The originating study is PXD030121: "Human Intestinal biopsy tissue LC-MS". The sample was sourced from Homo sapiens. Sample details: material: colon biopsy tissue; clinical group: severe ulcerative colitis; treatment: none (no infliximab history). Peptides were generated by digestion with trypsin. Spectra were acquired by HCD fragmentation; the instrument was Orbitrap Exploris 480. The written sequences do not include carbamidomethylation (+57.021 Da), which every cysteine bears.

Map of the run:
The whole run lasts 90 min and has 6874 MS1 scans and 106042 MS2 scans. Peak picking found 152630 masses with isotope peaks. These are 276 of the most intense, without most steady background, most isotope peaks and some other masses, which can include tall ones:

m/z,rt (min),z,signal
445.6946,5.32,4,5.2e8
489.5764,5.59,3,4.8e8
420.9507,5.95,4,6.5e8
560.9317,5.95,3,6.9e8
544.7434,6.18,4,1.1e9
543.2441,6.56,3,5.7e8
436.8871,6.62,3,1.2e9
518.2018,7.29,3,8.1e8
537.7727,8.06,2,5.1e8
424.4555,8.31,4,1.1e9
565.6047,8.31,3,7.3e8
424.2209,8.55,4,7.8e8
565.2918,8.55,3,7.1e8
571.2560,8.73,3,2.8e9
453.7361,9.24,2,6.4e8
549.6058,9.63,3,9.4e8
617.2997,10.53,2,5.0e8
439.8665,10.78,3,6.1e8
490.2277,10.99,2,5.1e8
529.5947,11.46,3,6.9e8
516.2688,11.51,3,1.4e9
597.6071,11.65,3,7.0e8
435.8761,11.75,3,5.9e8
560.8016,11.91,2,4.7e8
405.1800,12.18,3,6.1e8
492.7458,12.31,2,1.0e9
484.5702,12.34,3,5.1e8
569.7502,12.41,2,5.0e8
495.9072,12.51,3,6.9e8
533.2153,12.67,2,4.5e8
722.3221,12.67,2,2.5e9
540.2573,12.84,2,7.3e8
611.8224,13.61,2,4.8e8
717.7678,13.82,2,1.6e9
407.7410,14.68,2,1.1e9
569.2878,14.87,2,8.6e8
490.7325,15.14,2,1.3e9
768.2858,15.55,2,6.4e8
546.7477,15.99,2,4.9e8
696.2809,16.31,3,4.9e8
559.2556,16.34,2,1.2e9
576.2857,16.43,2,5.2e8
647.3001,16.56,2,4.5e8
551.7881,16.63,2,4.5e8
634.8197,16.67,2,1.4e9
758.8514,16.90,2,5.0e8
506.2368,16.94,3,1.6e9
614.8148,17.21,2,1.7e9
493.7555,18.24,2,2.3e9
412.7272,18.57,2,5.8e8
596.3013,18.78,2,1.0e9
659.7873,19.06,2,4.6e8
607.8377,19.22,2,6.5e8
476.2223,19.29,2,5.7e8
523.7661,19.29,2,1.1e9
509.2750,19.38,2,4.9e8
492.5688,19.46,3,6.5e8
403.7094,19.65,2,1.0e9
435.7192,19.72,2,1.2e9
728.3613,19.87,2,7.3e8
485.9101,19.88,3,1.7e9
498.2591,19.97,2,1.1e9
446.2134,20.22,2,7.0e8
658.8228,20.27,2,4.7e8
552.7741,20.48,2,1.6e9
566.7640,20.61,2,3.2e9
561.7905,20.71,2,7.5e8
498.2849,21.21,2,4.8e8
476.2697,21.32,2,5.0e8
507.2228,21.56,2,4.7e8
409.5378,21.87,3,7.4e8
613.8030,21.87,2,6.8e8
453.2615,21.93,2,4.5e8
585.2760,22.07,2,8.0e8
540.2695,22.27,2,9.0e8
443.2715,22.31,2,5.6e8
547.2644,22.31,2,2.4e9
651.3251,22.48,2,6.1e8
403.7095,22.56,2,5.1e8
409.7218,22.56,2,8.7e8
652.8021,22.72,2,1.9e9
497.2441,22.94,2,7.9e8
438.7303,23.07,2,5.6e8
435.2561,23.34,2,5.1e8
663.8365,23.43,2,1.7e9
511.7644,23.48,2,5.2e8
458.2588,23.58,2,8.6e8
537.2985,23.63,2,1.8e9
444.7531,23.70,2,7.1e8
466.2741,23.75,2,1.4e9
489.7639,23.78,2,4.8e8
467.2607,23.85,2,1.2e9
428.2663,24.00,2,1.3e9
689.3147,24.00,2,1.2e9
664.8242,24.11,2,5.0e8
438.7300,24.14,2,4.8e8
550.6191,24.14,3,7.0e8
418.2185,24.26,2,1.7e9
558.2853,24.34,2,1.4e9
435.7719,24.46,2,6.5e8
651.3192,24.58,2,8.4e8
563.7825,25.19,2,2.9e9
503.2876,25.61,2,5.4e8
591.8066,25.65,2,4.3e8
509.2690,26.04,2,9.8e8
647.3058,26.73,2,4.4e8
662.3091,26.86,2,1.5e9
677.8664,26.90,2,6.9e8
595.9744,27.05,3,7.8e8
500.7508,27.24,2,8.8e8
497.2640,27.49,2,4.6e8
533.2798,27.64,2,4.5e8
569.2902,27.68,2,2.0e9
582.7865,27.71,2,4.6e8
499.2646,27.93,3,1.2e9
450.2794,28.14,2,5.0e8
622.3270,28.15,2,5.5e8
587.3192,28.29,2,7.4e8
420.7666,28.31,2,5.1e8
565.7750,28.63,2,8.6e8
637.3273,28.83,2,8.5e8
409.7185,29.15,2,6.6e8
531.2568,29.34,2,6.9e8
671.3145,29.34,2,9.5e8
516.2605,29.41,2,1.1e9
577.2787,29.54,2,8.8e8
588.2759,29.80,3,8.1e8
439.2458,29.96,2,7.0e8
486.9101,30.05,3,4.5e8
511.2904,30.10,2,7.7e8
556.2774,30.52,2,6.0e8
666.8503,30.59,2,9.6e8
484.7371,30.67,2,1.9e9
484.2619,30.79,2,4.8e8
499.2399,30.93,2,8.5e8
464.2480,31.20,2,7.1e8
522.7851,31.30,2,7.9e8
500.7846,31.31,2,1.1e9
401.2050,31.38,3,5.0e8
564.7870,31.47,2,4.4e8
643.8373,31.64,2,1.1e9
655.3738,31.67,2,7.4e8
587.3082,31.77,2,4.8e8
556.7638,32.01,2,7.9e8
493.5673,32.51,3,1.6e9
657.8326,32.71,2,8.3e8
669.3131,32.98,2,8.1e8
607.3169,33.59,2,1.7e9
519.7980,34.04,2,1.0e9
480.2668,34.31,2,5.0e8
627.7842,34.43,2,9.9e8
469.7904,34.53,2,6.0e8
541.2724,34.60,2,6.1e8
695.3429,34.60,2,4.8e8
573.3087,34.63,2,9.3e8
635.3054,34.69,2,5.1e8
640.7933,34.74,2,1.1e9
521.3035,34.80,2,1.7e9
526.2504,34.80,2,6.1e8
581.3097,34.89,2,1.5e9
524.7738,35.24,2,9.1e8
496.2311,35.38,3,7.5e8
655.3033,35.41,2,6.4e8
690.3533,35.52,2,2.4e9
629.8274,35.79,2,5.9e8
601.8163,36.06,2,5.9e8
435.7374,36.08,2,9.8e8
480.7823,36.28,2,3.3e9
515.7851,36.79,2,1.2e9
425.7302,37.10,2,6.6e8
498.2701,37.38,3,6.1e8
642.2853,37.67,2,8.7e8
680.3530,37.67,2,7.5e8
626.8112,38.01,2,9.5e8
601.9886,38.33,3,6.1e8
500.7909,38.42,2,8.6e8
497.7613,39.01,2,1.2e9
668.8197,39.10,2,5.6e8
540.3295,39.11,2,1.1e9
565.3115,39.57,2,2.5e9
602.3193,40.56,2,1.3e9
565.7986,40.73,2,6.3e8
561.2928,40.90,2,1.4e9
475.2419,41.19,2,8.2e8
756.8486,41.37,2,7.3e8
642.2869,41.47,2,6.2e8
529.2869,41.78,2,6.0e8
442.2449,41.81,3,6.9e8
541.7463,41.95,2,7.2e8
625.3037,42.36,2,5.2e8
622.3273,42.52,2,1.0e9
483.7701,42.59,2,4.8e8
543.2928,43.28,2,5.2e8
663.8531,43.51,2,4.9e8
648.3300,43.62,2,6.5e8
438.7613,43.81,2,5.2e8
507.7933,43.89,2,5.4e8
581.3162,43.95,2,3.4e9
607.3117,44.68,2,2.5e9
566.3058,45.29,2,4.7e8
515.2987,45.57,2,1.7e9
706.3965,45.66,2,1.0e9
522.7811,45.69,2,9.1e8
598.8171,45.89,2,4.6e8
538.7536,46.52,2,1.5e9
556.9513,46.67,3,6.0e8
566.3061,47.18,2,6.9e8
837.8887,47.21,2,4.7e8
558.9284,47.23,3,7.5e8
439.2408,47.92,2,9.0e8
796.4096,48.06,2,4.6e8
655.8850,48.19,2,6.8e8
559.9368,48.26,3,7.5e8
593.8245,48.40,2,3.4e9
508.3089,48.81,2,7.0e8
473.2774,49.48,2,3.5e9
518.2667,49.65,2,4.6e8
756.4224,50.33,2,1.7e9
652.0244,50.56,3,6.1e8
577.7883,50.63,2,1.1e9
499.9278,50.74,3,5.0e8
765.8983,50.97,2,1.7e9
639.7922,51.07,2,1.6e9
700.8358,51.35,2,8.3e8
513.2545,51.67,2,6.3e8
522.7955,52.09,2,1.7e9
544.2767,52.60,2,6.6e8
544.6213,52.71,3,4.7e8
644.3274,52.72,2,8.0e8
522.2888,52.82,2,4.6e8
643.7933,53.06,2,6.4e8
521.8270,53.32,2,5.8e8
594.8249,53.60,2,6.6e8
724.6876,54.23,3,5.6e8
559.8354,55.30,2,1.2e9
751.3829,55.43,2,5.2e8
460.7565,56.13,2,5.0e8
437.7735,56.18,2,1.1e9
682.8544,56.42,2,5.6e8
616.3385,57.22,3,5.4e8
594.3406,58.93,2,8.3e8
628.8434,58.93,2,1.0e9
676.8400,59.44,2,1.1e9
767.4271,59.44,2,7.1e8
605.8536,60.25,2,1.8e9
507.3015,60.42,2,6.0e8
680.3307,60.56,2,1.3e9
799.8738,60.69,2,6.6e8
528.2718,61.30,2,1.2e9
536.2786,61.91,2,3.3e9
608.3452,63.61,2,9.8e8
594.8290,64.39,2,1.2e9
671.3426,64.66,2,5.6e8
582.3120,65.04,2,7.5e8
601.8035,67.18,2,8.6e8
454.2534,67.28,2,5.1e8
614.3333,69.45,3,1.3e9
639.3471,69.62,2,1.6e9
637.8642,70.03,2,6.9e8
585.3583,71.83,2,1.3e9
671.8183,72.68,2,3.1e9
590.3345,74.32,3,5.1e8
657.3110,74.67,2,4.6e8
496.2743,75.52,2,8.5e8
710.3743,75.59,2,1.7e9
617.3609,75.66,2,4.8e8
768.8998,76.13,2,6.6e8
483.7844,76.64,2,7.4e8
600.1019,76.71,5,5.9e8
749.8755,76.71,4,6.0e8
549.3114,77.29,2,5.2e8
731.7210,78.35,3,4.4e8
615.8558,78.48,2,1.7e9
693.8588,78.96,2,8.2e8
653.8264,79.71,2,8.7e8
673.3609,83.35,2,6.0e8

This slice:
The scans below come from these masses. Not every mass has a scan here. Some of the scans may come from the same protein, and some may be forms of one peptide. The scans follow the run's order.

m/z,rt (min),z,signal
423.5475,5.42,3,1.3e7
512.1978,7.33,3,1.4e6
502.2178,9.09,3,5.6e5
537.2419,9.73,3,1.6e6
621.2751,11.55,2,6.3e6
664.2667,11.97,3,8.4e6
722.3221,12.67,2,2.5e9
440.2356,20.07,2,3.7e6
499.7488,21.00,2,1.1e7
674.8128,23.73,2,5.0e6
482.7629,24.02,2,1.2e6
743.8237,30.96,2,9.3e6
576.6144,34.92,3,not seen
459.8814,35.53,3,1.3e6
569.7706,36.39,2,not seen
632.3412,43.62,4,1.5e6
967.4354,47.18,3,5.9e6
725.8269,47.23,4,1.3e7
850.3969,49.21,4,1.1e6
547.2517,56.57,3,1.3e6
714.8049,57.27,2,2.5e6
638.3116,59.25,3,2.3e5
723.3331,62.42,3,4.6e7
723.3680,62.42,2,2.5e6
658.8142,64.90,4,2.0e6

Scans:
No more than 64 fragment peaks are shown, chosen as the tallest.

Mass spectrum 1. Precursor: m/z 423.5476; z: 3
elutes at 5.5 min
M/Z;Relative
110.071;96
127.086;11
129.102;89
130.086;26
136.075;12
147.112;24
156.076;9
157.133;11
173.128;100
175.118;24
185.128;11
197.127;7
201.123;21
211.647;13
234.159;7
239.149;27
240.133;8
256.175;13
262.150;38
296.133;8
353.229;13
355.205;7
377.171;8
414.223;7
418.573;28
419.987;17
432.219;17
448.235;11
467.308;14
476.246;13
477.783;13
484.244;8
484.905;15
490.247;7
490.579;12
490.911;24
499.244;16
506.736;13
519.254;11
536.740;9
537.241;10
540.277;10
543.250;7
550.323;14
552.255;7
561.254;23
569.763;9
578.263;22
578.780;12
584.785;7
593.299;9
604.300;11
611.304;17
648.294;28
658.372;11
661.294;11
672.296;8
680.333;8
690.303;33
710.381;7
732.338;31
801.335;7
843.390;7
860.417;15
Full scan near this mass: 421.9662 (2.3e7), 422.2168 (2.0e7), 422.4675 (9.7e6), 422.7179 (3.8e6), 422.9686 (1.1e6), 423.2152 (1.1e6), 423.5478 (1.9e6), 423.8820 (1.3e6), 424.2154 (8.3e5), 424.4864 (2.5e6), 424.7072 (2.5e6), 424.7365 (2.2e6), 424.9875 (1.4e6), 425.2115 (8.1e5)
Possible sequences:
  ISAHQGAQVDSR (almost certain)
Ions assigned: 175.118 y1, 262.150 y2, 377.171 y3, 476.246 y4, 604.300 y5, 860.417 y8, 499.244 y9 2+, 201.123 b2, 843.390 y8-NH3, 569.763 y11-NH3 2+, 173.128 a2, 296.133 internal SAH, 110.071 immonium H

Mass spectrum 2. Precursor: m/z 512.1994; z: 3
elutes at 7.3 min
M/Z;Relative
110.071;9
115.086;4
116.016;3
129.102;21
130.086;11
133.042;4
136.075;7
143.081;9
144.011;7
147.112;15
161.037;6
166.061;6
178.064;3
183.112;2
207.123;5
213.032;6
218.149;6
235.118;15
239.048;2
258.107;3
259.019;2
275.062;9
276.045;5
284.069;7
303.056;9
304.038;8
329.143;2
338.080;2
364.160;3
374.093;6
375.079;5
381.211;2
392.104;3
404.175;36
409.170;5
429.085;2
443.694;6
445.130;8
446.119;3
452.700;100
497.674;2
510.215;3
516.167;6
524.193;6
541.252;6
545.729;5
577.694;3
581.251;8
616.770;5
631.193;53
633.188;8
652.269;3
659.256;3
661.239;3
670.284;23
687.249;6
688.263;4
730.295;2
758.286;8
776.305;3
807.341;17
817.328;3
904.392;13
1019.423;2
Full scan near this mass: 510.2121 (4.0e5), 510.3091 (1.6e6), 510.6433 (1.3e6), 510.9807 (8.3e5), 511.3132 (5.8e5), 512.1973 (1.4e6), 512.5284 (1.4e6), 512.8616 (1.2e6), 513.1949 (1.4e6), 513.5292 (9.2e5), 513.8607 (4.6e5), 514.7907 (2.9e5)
Possible sequences: unassigned

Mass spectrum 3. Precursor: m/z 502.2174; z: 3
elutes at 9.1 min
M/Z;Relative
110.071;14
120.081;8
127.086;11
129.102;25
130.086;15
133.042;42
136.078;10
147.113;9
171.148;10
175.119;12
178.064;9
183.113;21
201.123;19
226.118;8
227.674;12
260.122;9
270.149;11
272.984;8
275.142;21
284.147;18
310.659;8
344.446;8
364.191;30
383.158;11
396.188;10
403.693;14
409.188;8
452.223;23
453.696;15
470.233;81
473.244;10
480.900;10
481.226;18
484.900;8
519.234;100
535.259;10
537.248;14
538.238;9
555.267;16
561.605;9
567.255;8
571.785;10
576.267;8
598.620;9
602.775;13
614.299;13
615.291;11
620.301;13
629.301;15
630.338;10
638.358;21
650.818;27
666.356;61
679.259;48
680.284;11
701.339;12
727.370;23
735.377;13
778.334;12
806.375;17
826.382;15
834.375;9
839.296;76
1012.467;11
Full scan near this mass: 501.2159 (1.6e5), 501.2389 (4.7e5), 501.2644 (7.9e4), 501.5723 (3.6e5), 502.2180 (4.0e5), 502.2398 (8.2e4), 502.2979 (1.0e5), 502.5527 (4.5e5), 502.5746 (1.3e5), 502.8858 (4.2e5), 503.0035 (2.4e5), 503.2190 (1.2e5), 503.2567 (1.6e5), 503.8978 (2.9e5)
Possible sequences:
  RDPTPVCCPSCR (almost certain)
Ions assigned: 175.119 y1, 519.234 y4, 260.122 y4 2+, 679.259 y5, 839.296 y6, 470.233 b4, 284.147 b5 2+, 666.356 b6, 826.382 b7, 452.223 b4-H2O, 275.142 b5-H2O 2+, 638.358 a6, 133.042 immonium C(cam)

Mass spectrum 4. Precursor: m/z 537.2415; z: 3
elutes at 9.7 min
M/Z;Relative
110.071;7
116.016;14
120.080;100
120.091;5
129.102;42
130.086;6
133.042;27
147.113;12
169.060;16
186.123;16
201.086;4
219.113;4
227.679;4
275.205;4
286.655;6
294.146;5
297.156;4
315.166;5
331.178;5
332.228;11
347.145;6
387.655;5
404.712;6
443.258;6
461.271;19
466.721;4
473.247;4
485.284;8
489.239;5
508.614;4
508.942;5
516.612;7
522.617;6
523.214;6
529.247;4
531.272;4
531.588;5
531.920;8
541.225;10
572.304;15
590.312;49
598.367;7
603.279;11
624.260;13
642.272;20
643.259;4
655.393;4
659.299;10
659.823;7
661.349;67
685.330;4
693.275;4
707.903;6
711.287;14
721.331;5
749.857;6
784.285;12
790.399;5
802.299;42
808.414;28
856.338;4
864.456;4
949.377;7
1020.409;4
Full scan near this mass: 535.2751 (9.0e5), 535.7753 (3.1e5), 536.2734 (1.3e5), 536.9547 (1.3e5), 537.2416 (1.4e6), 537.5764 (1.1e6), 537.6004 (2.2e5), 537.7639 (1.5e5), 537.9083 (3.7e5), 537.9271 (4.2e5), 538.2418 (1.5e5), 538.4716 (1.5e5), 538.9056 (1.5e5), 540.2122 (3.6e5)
Possible sequences:
  AD[-18.0106]DKETCFAEEGKK (highly likely)
Ions assigned: 147.113 y1, 275.205 y2, 332.228 y3, 461.271 y4, 590.312 y5, 661.349 y6, 331.178 y6 2+, 808.414 y7, 404.712 y7 2+, 721.331 y12 2+, 169.060 b2, 541.225 b5, 642.272 b6, 802.299 b7, 949.377 b8, 1020.409 b9, 129.102 y1-H2O, 130.086 y1-NH3, 443.258 y4-H2O, 572.304 y5-H2O, 286.655 y5-H2O 2+, 790.399 y7-H2O, 523.214 b5-H2O, 624.260 b6-H2O, 784.285 b7-H2O, 186.123 internal GK, 201.086 internal AE, 219.113 internal FA, 297.156 internal EGK-H2O, 315.166 internal EGK, 120.080 immonium F, 133.042 immonium C(cam)

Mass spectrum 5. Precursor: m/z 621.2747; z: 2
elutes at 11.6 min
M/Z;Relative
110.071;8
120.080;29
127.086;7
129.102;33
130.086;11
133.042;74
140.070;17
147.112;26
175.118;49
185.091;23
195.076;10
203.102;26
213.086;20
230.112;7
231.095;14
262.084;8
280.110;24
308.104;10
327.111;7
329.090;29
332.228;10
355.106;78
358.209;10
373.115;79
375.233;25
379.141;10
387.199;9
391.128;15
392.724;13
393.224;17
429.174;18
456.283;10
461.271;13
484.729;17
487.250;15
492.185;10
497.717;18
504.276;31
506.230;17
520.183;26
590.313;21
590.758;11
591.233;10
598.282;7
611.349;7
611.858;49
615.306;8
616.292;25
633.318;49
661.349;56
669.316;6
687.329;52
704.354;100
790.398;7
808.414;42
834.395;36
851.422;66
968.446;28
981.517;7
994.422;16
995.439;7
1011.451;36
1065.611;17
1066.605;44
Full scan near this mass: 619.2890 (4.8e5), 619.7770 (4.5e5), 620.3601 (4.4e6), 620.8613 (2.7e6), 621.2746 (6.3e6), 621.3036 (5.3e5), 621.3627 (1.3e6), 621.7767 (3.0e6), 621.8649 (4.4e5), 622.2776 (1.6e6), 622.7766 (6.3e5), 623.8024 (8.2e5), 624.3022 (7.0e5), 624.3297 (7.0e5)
Possible sequences:
  ETCFAEEGK[+43.0058]K (highly likely)
Ions assigned: 147.112 y1, 375.233 y3, 504.276 y4, 633.318 y5, 704.354 y6, 851.422 y7, 1011.451 y8, 506.230 y8 2+, 231.095 b2, 391.128 b3, 129.102 y1-H2O, 130.086 y1-NH3, 358.209 y3-NH3, 487.250 y4-NH3, 615.306 y5-H2O, 616.292 y5-NH3, 687.329 y6-NH3, 834.395 y7-NH3, 994.422 y8-NH3, 497.717 y8-NH3 2+, 213.086 b2-H2O, 373.115 b3-H2O, 520.183 b4-H2O, 203.102 a2, 262.084 internal TC, 280.110 internal CF-CO, 308.104 internal CF, 379.141 internal CFA, 120.080 immonium F, 133.042 immonium C(cam)

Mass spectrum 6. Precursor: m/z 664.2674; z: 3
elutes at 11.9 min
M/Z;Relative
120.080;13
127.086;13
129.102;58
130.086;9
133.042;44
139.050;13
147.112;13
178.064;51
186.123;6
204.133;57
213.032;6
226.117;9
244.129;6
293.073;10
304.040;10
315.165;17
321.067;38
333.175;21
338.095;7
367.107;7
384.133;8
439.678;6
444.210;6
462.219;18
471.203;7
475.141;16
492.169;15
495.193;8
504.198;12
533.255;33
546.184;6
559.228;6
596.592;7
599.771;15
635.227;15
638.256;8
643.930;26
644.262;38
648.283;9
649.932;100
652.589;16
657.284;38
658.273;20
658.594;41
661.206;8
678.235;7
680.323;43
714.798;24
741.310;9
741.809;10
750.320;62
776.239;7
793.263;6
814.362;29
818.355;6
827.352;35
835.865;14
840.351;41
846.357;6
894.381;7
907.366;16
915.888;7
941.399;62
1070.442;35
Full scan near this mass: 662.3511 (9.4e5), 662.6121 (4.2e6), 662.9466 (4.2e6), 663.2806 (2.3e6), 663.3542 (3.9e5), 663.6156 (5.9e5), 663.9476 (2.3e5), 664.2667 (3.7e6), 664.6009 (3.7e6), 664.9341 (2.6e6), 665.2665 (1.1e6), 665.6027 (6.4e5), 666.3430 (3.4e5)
Possible sequences:
  CCK[+43.0058]ADDKETCFAEEGK (highly likely)
Ions assigned: 147.112 y1, 204.133 y2, 333.175 y3, 462.219 y4, 533.255 y5, 680.323 y6, 840.351 y7, 941.399 y8, 471.203 y8 2+, 1070.442 y9, 599.771 y10 2+, 657.284 y11 2+, 714.798 y12 2+, 750.320 y13 2+, 835.865 y14 2+, 915.888 y15 2+, 321.067 b2, 492.169 b3, 678.235 b5, 793.263 b6, 129.102 y1-H2O, 130.086 y1-NH3, 186.123 y2-H2O, 315.165 y3-H2O, 444.210 y4-H2O, 648.283 y11-H2O 2+, 741.310 y13-H2O 2+, 741.809 y13-NH3 2+, 827.352 y14-NH3 2+, 907.366 y15-NH3 2+, 475.141 b3-NH3, 546.184 b4-NH3, 661.206 b5-NH3, 776.239 b6-NH3, 133.042 a1, 293.073 a2, 658.594 prec-NH3 3+, 244.129 internal DK, 120.080 immonium F

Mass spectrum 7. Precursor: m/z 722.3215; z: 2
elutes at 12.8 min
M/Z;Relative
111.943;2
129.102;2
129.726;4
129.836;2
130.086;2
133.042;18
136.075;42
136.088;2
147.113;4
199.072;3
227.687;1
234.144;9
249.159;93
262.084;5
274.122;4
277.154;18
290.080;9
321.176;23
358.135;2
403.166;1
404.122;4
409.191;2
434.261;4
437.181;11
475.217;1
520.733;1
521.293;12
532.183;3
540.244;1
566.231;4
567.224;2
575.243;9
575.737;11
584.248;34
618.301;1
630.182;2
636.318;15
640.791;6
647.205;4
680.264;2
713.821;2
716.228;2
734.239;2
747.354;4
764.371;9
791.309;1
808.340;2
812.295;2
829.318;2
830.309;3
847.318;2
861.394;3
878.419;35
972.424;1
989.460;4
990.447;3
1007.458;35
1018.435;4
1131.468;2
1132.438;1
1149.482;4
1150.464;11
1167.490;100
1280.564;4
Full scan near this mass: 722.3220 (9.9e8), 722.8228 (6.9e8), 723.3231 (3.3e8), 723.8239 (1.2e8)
Possible sequences:
  YICENQDSISSK (almost certain)
Ions assigned: 147.113 y1, 234.144 y2, 321.176 y3, 434.261 y4, 521.293 y5, 636.318 y6, 764.371 y7, 878.419 y8, 1007.458 y9, 1167.490 y10, 584.248 y10 2+, 1280.564 y11, 640.791 y11 2+, 277.154 b2, 437.181 b3, 566.231 b4, 680.264 b5, 129.102 y1-H2O, 130.086 y1-NH3, 618.301 y6-H2O, 747.354 y7-NH3, 861.394 y8-NH3, 989.460 y9-H2O, 990.447 y9-NH3, 1149.482 y10-H2O, 1150.464 y10-NH3, 575.243 y10-H2O 2+, 575.737 y10-NH3 2+, 791.309 b6-NH3, 249.159 a2, 409.191 a3, 262.084 internal CE-CO, 274.122 internal IC, 290.080 internal CE, 358.135 internal NQD, 403.166 internal ICE, 404.122 internal CEN, 532.183 internal CENQ, 133.042 immonium C(cam), 136.075 immonium Y

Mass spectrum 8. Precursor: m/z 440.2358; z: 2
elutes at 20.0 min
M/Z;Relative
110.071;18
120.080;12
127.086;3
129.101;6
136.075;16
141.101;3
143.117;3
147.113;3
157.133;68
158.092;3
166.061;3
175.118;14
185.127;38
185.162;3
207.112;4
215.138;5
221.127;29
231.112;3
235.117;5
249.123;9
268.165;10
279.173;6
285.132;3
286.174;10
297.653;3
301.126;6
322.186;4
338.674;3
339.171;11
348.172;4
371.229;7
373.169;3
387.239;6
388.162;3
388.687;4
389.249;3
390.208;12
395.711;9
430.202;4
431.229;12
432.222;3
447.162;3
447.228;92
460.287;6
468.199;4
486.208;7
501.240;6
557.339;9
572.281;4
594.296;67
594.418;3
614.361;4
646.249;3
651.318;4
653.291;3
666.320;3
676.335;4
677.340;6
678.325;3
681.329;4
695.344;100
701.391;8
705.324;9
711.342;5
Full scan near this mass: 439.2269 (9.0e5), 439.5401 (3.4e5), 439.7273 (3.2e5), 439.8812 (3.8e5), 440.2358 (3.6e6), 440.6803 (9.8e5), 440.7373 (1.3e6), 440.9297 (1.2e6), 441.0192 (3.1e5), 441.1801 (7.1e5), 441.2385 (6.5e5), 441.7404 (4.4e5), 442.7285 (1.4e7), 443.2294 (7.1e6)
Possible sequences:
  IATFWNK (more likely than not)
Ions assigned: 147.113 y1, 447.228 y3, 594.296 y4, 297.653 y4 2+, 695.344 y5, 348.172 y5 2+, 185.127 b2, 286.174 b3, 129.101 y1-H2O, 430.202 y3-NH3, 677.340 y5-H2O, 678.325 y5-NH3, 339.171 y5-H2O 2+, 268.165 b3-H2O, 157.133 a2, 431.229 prec-H2O 2+, 221.127 internal TF-CO, 231.112 internal TF-H2O, 249.123 internal TF, 301.126 internal WN, 120.080 immonium F

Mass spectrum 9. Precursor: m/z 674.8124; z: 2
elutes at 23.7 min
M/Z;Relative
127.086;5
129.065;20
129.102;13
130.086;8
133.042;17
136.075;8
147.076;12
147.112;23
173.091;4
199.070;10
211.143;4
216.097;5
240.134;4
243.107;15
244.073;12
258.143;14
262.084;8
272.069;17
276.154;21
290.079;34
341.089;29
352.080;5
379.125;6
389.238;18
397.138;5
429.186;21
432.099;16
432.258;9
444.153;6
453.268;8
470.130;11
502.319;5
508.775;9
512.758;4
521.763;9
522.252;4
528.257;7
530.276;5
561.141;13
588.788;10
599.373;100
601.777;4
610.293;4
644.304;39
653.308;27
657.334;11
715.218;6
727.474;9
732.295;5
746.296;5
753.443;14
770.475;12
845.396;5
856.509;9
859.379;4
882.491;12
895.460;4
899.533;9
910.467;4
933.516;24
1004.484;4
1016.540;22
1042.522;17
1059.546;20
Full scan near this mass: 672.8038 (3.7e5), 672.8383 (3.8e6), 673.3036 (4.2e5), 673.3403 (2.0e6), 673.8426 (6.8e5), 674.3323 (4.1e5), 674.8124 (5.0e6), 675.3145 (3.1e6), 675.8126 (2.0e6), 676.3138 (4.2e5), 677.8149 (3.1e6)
Possible sequences:
  ECCEK[+43.0058]PLLEK (highly likely)
Ions assigned: 147.112 y1, 276.154 y2, 389.238 y3, 502.319 y4, 599.373 y5, 770.475 y6, 1059.546 y8, 530.276 y8 2+, 610.293 y9 2+, 290.079 b2, 129.102 y1-H2O, 130.086 y1-NH3, 258.143 y2-H2O, 753.443 y6-NH3, 882.491 y7-NH3, 1042.522 y8-NH3, 521.763 y8-NH3 2+, 601.777 y9-NH3 2+, 272.069 b2-H2O, 432.099 b3-H2O, 561.141 b4-H2O, 262.084 a2, 211.143 internal PL, 453.268 internal PLLE, 133.042 immonium C(cam)

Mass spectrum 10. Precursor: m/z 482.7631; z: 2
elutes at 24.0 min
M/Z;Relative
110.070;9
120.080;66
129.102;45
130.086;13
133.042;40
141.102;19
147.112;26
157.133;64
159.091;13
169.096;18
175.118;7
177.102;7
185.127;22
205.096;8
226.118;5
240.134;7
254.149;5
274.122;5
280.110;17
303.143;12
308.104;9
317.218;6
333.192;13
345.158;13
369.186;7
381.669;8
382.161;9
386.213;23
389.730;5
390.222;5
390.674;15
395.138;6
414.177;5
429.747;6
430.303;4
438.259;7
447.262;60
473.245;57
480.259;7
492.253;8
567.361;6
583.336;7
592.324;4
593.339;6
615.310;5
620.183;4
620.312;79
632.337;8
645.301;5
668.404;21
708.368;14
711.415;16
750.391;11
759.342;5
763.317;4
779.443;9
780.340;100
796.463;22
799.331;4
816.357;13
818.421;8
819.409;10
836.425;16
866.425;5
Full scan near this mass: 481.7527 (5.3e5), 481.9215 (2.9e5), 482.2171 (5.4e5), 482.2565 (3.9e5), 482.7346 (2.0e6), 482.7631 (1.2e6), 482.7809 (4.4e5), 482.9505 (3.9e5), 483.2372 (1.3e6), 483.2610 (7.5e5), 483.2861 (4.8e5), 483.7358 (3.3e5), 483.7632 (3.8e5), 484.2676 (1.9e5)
Possible sequences:
  KQDIFWK (almost certain)
Ions assigned: 147.112 y1, 333.192 y2, 480.259 y3, 593.339 y4, 708.368 y5, 836.425 y6, 632.337 b5, 818.421 b6, 129.102 y1-H2O, 130.086 y1-NH3, 819.409 y6-NH3, 240.134 b2-NH3, 615.310 b5-NH3, 120.080 immonium F, 159.091 immonium W

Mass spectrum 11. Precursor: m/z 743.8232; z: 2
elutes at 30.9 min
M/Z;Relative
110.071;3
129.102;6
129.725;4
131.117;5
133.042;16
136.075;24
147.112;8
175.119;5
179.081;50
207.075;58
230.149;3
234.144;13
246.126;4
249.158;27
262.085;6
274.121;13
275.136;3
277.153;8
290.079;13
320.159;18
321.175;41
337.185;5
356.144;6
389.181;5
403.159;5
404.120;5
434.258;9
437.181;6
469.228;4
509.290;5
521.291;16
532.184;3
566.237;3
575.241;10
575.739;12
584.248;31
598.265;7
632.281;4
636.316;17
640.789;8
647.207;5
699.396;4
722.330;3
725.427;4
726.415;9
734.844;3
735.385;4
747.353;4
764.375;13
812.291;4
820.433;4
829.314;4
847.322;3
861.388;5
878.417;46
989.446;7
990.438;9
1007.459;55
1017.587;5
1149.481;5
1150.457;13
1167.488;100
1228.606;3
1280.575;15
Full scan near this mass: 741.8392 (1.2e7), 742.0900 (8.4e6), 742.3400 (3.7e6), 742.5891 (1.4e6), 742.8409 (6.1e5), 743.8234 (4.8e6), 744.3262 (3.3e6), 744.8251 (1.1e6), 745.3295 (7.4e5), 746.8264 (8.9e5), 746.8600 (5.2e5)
Relative to scan 7, the neutral mass is about 43.00 Da heavier. Recurring here: scan 7's y6, y7, y8, y9, y10, y10 2+, y11 and y11 2+. Moved by the same mass: that scan's b2 to 320.159.
Possible sequences:
  [+43.0058]-YICENQDSISSK (more likely than not)
Ions assigned: 147.112 y1, 234.144 y2, 321.175 y3, 434.258 y4, 521.291 y5, 636.316 y6, 764.375 y7, 878.417 y8, 1007.459 y9, 1167.488 y10, 584.248 y10 2+, 1280.575 y11, 640.789 y11 2+, 207.075 b1, 320.159 b2, 129.102 y1-H2O, 747.353 y7-NH3, 861.388 y8-NH3, 989.446 y9-H2O, 990.438 y9-NH3, 1149.481 y10-H2O, 1150.457 y10-NH3, 575.241 y10-H2O 2+, 575.739 y10-NH3 2+, 632.281 y11-NH3 2+, 179.081 a1, 246.126 internal IC-CO, 262.085 internal CE-CO, 274.121 internal IC, 290.079 internal CE, 404.120 internal CEN, 133.042 immonium C(cam), 136.075 immonium Y

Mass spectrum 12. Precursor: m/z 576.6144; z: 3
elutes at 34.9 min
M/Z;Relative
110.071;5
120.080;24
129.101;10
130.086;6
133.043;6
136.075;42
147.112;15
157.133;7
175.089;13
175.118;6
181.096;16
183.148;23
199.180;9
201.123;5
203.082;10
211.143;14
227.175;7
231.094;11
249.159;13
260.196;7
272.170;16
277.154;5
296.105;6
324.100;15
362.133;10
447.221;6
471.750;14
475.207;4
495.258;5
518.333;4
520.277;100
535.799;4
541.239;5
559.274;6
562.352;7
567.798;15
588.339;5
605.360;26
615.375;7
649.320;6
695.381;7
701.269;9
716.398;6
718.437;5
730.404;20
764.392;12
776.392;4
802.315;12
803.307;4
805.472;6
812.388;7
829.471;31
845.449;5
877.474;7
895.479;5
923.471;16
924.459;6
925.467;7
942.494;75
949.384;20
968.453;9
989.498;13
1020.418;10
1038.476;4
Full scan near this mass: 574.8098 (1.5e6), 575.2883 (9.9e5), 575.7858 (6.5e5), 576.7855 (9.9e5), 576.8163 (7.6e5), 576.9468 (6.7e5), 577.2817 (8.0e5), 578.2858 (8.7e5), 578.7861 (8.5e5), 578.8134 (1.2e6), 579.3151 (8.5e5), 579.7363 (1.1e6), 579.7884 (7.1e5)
Compared with scan 7, this peptide measures about 284.19 Da heavier. Shared peaks include scan 7's b2 and y1. Shifted by that mass: that scan's y2 to 518.333 (y4 here), y3 to 605.360 (y5 here), y4 to 718.437 (y6 here), y5 to 805.472 (y7 here).
Possible sequences:
  YICENQDSISSK[+43.0058]LK (more likely than not)
Ions assigned: 147.112 y1, 260.196 y2, 518.333 y4, 605.360 y5, 718.437 y6, 805.472 y7, 277.154 b2, 129.101 y1-H2O, 130.086 y1-NH3, 588.339 y5-NH3, 249.159 a2, 133.043 immonium C(cam), 136.075 immonium Y

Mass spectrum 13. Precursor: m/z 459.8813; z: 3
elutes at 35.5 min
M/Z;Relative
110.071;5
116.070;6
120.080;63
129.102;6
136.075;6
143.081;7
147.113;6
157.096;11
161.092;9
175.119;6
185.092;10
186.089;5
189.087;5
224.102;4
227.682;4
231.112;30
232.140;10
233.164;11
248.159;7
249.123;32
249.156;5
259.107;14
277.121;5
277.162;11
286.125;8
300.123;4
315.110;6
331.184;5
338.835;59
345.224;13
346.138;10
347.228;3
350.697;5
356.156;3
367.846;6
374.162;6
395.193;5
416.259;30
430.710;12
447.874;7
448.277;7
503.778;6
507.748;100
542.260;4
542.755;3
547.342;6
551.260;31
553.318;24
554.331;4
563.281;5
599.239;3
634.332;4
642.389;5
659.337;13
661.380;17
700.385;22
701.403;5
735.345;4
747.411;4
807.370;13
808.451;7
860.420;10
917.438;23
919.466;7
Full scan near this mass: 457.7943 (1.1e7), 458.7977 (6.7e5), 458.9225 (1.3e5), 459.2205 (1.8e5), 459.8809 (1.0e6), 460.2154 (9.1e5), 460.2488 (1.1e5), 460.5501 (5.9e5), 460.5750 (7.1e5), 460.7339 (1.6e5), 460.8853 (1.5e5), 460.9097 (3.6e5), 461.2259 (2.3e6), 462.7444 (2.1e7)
Possible sequences:
  EFSPGCFHAIGR (almost certain)
Ions assigned: 175.119 y1, 232.140 y2, 345.224 y3, 416.259 y4, 553.318 y5, 277.162 y5 2+, 700.385 y6, 350.697 y6 2+, 860.420 y7, 430.710 y7 2+, 917.438 y8, 507.748 y9 2+, 338.835 y9 3+, 551.260 y10 2+, 367.846 y10 3+, 277.121 b2, 542.260 y10-H2O 2+, 542.755 y10-NH3 2+, 259.107 b2-H2O, 346.138 b3-H2O, 249.123 a2, 157.096 internal SP-CO, 185.092 internal SP, 315.110 internal PGC, 599.239 internal PGCFH, 110.071 immonium H, 120.080 immonium F

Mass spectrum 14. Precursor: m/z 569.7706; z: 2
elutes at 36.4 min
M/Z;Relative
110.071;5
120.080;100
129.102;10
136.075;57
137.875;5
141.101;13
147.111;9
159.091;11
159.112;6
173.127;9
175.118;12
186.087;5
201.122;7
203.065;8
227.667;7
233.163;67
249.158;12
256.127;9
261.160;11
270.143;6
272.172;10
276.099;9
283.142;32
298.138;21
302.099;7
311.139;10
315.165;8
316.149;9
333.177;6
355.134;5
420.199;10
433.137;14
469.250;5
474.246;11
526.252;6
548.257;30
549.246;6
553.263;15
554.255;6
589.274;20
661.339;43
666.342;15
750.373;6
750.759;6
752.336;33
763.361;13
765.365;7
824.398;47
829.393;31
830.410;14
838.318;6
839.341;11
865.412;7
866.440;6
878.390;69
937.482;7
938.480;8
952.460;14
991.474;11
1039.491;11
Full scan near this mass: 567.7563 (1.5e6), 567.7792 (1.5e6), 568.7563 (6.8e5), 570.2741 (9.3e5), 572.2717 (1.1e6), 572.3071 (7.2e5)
Possible sequences: unknown

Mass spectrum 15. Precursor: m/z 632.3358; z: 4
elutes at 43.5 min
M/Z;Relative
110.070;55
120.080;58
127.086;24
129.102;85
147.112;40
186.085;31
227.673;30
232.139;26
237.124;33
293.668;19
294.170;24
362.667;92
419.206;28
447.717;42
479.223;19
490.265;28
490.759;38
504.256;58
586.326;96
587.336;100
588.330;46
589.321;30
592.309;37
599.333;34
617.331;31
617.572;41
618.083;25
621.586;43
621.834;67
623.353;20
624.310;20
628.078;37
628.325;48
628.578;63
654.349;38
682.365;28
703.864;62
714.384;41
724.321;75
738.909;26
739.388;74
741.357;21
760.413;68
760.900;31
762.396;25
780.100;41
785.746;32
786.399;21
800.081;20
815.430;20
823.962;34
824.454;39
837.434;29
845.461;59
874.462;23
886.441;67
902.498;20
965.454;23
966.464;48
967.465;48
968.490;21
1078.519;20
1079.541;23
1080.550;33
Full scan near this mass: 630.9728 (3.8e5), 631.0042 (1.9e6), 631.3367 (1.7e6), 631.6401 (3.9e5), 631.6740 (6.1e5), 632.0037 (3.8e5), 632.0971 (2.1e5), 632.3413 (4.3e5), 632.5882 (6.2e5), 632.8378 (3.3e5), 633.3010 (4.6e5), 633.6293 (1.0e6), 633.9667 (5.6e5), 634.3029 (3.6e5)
Possible sequences:
  KAEEEHLGILGPQLHADVGDK[+43.0058]VK (less likely)
Ions assigned: 147.112 y1, 589.321 y5, 874.462 y8, 703.864 y13 2+, 760.413 y14 2+, 845.461 y16 2+, 800.081 y22 3+, 724.321 b6, 362.667 b6 2+, 419.206 b7 2+, 447.717 b8 2+, 504.256 b9 2+, 129.102 y1-H2O, 786.399 y7-NH3, 628.078 prec-NH3 4+, 110.070 immonium H, 628.325 prec-NH3 4+ 13C, 628.578 prec-NH3 4+ 13C2

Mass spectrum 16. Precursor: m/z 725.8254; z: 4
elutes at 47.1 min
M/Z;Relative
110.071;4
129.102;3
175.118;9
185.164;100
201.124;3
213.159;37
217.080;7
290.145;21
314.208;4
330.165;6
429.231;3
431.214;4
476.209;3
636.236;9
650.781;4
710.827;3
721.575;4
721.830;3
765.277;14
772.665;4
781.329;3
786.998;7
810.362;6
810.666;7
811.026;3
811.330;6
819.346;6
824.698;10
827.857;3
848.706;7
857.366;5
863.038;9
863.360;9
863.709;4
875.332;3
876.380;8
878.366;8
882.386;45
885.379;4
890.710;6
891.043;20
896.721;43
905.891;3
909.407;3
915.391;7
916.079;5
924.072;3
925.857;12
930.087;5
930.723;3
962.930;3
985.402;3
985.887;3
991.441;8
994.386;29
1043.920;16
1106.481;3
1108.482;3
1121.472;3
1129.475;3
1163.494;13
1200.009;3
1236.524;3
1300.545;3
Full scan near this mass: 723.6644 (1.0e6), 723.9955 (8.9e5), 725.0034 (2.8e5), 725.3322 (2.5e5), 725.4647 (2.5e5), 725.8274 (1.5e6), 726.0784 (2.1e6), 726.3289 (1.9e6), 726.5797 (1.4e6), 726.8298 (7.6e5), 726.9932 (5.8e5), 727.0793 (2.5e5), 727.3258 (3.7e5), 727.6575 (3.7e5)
Possible sequences:
  LVTDLTK[+43.0058]VHTECCHGDLLECADDR (highly likely)
Ions assigned: 175.118 y1, 290.145 y2, 476.209 y4, 636.236 y5, 765.277 y6, 878.366 y7, 991.441 y8, 1106.481 y9, 1163.494 y10, 1300.545 y11, 650.781 y11 2+, 875.332 y14 2+, 925.857 y15 2+, 994.386 y16 2+, 1043.920 y17 2+, 1129.475 y18 2+, 786.998 y19 3+, 1236.524 y20 2+, 824.698 y20 3+, 863.038 y21 3+, 896.721 y22 3+, 213.159 b2, 314.208 b3, 429.231 b4, 909.407 b23 3+, 985.402 y16-H2O 2+, 985.887 y16-NH3 2+, 185.164 a2, 721.575 prec-NH3 4+, 201.124 internal VT, 217.080 internal TD, 330.165 internal TDL, 431.214 internal TDLT, 110.071 immonium H, 721.830 prec-NH3 4+ 13C

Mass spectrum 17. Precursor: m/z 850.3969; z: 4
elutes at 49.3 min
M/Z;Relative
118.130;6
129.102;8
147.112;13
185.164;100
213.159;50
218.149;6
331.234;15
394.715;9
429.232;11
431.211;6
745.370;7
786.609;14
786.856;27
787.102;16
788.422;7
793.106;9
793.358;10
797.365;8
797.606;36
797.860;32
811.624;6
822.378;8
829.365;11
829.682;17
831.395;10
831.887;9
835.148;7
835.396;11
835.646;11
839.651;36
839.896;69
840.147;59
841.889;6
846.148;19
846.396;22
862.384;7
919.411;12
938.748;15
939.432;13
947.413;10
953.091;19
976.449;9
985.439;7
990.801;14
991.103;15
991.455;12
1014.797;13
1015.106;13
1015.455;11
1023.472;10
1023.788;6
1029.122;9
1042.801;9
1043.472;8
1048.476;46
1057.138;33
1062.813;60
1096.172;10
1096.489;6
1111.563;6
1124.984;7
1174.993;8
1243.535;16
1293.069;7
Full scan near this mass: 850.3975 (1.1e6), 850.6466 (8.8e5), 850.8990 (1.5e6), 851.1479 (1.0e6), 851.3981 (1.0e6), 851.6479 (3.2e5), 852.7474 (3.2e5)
Against scan 16, the neutral mass is about 498.29 Da heavier. Recurring here: scan 16's b2 and b4. Shifted by that mass, divided by the ion's charge: scan 16's y2 to 788.422 (y7 here), y15 2+ to 1174.993 (y20 2+ here), y16 2+ to 1243.535 (y21 2+ here), y17 2+ to 1293.069 (y22 2+ here), y19 3+ to 953.091 (y24 3+ here).
Possible sequences:
  LVTDLTK[+43.0058]VHTECCHGDLLECADDRADLAK (more likely than not)
Ions assigned: 147.112 y1, 218.149 y2, 331.234 y3, 788.422 y7, 394.715 y7 2+, 745.370 y13 2+, 831.395 y15 2+, 1174.993 y20 2+, 1243.535 y21 2+, 829.365 y21 3+, 1293.069 y22 2+, 862.384 y22 3+, 919.411 y23 3+, 953.091 y24 3+, 990.801 y25 3+, 1029.122 y26 3+, 1062.813 y27 3+, 797.365 y27 4+, 213.159 b2, 429.232 b4, 1023.472 b26 3+, 129.102 y1-H2O, 822.378 y15-H2O 2+, 185.164 a2, 846.148 prec-NH3 4+, 431.211 internal TDLT, 846.396 prec-NH3 4+ 13C

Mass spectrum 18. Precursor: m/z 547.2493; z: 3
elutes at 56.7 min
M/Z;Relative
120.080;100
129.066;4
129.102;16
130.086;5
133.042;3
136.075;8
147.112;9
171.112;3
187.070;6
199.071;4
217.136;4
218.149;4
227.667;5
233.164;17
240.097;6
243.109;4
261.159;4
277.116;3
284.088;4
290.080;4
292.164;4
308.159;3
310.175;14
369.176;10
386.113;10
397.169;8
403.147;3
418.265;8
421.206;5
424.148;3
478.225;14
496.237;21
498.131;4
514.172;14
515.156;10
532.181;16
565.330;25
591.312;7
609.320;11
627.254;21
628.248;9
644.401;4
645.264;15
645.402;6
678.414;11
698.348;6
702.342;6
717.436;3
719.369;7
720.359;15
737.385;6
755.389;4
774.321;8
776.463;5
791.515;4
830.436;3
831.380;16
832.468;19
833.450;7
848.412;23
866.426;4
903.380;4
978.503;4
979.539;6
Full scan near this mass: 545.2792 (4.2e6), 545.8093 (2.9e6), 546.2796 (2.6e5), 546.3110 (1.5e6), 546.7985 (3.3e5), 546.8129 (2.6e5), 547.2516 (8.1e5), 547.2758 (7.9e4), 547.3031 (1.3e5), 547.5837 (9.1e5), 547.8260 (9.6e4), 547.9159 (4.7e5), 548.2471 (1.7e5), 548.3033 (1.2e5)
Possible sequences: not identified

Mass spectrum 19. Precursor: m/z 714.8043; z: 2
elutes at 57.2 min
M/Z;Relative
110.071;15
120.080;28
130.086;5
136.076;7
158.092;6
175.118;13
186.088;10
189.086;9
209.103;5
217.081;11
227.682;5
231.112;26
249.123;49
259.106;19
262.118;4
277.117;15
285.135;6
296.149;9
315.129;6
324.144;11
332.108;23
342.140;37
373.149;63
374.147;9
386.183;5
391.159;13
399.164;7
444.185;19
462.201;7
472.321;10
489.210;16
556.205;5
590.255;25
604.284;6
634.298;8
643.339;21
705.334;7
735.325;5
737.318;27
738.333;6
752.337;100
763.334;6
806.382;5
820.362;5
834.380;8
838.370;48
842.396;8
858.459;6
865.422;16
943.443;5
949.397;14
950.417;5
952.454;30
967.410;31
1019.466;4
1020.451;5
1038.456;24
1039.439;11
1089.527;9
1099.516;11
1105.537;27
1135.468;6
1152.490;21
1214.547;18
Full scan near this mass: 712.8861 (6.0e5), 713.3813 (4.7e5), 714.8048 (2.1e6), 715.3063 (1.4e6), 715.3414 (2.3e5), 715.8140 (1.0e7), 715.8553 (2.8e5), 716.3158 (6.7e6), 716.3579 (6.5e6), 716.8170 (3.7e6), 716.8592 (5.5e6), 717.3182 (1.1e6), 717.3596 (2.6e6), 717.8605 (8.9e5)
Possible sequences:
  EFNAETFTFHAD (almost certain)
Ions assigned: 342.140 y3, 489.210 y4, 590.255 y5, 737.318 y6, 838.370 y7, 967.410 y8, 1038.456 y9, 1152.490 y10, 277.117 b2, 391.159 b3, 462.201 b4, 820.362 y7-H2O, 949.397 y8-H2O, 1135.468 y10-NH3, 259.106 b2-H2O, 373.149 b3-H2O, 444.185 b4-H2O, 249.123 a2, 158.092 internal NA-CO, 186.088 internal NA, 209.103 internal HA, 262.118 internal FN, 285.135 internal FH, 315.129 internal NAE, 386.183 internal TFH, 110.071 immonium H, 120.080 immonium F

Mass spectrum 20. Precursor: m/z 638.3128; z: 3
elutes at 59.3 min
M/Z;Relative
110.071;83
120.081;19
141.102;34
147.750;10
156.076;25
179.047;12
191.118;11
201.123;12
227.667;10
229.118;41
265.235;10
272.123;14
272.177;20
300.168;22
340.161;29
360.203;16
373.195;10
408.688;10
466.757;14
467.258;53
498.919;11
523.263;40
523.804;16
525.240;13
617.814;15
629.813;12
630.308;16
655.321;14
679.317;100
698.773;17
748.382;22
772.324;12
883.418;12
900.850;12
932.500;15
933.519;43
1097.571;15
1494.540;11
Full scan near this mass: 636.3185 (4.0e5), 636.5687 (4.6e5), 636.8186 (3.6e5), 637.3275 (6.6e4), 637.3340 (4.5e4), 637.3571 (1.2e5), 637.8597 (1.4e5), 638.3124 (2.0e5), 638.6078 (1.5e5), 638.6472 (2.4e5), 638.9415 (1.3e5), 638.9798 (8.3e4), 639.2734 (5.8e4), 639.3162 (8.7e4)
Possible sequences:
  GDVFHVLDTLHPGPGQSH (highly likely)
Ions assigned: 156.076 y1, 525.240 y5, 679.317 y7, 340.161 y7 2+, 408.688 y8 2+, 629.813 y12 2+, 272.123 b3, 655.321 b6, 883.418 b8, 1097.571 b10, 617.814 b11 2+, 201.123 internal LD-CO, 229.118 internal LD, 110.071 immonium H, 120.081 immonium F

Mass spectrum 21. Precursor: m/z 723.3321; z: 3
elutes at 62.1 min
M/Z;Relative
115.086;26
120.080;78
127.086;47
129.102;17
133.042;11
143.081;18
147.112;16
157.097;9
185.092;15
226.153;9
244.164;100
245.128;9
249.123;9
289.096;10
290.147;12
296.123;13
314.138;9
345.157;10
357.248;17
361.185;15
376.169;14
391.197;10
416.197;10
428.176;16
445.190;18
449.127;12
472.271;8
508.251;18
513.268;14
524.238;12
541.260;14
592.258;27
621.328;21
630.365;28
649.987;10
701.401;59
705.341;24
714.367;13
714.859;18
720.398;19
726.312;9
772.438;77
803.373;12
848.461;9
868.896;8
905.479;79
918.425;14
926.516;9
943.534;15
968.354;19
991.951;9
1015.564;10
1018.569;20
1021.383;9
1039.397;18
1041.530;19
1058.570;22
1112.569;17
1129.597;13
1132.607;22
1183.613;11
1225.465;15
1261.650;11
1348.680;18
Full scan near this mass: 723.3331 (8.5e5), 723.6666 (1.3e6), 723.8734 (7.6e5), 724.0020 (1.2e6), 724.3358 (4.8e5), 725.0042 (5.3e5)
Possible sequences:
  AAFTECCQAADK[+43.0058]AACLLPK (highly likely)
Ions assigned: 147.112 y1, 244.164 y2, 357.248 y3, 630.365 y5, 701.401 y6, 772.438 y7, 943.534 y8, 472.271 y8 2+, 1058.570 y9, 1129.597 y10, 143.081 b2, 290.147 b3, 391.197 b4, 968.354 b8, 1039.397 b9, 1225.465 b11, 129.102 y1-H2O, 226.153 y2-H2O, 926.516 y8-NH3, 1041.530 y9-NH3, 1112.569 y10-NH3, 1183.613 y11-NH3, 1021.383 b9-H2O, 115.086 a2, 249.123 internal FT, 289.096 internal CQ, 345.157 internal ACL, 416.197 internal AACL, 449.127 internal CCQ, 120.080 immonium F, 133.042 immonium C(cam)

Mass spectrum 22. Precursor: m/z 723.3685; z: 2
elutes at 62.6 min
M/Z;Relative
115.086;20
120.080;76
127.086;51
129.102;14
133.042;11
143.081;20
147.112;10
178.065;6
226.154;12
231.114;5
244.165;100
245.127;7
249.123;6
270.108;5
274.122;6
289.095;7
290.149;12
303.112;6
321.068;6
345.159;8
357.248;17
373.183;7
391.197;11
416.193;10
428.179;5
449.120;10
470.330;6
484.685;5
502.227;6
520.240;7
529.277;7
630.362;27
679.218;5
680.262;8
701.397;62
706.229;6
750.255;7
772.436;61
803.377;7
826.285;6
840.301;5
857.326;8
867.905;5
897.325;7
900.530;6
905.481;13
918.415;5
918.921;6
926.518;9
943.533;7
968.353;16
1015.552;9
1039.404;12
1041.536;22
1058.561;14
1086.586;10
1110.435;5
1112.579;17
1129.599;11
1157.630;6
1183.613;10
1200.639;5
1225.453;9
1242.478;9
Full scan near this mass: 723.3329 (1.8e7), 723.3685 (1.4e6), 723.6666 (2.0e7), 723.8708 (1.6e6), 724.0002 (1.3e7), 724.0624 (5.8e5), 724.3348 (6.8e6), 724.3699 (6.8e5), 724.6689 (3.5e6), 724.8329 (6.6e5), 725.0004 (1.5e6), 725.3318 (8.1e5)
Against scan 21, this peptide measures about 722.25 Da lighter. The two peak together, so the shorter may have broken off the longer in the ion source. The peaks in common include scan 21's y1, y2, y3, y5, y6 and y7.
Possible sequences:
  CQAADKAACLLPK (highly likely)
Ions assigned: 147.112 y1, 244.165 y2, 357.248 y3, 470.330 y4, 630.362 y5, 701.397 y6, 772.436 y7, 900.530 y8, 1015.552 y9, 1086.586 y10, 1157.630 y11, 289.095 b2, 129.102 y1-H2O, 226.154 y2-H2O, 133.042 a1, 303.112 internal AAC, 345.159 internal ACL, 416.193 internal AACL

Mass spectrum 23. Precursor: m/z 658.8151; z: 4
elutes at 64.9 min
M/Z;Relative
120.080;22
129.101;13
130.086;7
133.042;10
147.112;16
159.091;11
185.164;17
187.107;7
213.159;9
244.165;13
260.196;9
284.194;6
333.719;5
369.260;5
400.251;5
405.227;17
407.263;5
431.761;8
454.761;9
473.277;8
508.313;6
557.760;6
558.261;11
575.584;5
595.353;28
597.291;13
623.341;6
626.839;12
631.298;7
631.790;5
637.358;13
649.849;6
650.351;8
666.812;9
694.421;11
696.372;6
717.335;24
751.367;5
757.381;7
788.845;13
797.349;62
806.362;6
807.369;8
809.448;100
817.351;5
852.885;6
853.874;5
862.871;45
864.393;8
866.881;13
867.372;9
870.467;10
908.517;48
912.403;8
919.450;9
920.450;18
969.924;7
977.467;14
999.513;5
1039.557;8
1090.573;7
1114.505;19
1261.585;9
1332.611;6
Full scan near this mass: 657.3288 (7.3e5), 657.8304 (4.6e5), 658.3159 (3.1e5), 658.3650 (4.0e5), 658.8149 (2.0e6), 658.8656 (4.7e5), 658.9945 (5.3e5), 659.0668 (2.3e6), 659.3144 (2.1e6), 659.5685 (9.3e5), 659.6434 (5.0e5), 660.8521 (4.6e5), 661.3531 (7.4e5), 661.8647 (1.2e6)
Possible sequences:
  LVRPEVDVMCTAFHD[-18.0106]NEETFLK (about even)
  LVRPEVDVMCTAFHDNE[-18.0106]ETFLK (less likely)
Too few site-determining ions to place the modification firmly.
Ions assigned for the first candidate: 147.112 y1, 260.196 y2, 407.263 y3, 508.313 y4, 637.358 y5, 977.467 y8, 1114.505 y9, 557.760 y9 2+, 1261.585 y10, 631.298 y10 2+, 1332.611 y11, 666.812 y11 2+, 717.335 y12 2+, 797.349 y13 2+, 862.871 y14 2+, 575.584 y14 3+, 912.403 y15 2+, 969.924 y16 2+, 807.369 y20 3+, 213.159 b2, 369.260 b3, 595.353 b5, 694.421 b6, 809.448 b7, 405.227 b7 2+, 908.517 b8, 454.761 b8 2+, 1039.557 b9, 129.101 y1-H2O, 130.086 y1-NH3, 788.845 y13-NH3 2+, 853.874 y14-H2O 2+, 751.367 b13-NH3 2+, 185.164 a2, 120.080 immonium F, 133.042 immonium C(cam)

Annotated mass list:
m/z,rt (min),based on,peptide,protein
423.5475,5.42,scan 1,ISAHQGAQVDSR,TJP3
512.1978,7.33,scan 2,unknown,-
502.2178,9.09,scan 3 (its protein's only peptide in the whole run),RDPTPVCCPSCR,ZFP36 (rests on one peptide)
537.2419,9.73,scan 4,AD[-18.0106]DKETCFAEEGKK,ALB
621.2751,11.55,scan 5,ETCFAEEGK[+43.0058]K,ALB
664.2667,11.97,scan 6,CCK[+43.0058]ADDKETCFAEEGK,ALB
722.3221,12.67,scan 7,YICENQDSISSK,ALB
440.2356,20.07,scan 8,IATFWNK (uncertain),"BCAP29, if the peptide is right"
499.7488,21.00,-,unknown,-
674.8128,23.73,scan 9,ECCEK[+43.0058]PLLEK,ALB
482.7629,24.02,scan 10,KQDIFWK,TJP3
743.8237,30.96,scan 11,[+43.0058]-YICENQDSISSK (uncertain),"ALB, if the peptide is right"
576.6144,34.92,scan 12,YICENQDSISSK[+43.0058]LK (uncertain),"ALB, if the peptide is right"
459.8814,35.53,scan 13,EFSPGCFHAIGR,TLR3
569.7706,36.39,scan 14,unknown,-
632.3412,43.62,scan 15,KAEEEHLGILGPQLHADVGDK[+43.0058]VK (only a guess),"CP, if the peptide is right"
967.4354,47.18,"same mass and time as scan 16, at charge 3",LVTDLTK[+43.0058]VHTECCHGDLLECADDR,ALB
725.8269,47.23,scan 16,LVTDLTK[+43.0058]VHTECCHGDLLECADDR,ALB
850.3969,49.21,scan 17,LVTDLTK[+43.0058]VHTECCHGDLLECADDRADLAK (uncertain),"ALB, if the peptide is right"
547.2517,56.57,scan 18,unknown,-
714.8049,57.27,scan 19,EFNAETFTFHAD,ALB
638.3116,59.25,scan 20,GDVFHVLDTLHPGPGQSH,TJP3
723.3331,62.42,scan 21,AAFTECCQAADK[+43.0058]AACLLPK,ALB
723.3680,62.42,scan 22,CQAADKAACLLPK,ALB
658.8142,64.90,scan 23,LVRPEVDVMCTAFHD[-18.0106]NEETFLK (site uncertain),ALB

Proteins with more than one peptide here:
- Scans 1, 10 and 20: 3 peptides of Tight junction protein ZO-3 (TJP3, O95049). These scans cover residues 462-468, 499-516 and 863-874 of its 919 residues.
- Scans 4, 5, 6, 7, 9, 16, 19, 21, 22 and 23: 10 peptides of Albumin (ALB, P02768). These scans cover residues 139-160, 187-205, 258-281, 287-298, 301-310, 525-536 and 582-598 of its 609 residues. Scans 11, 12 and 17 may belong here too.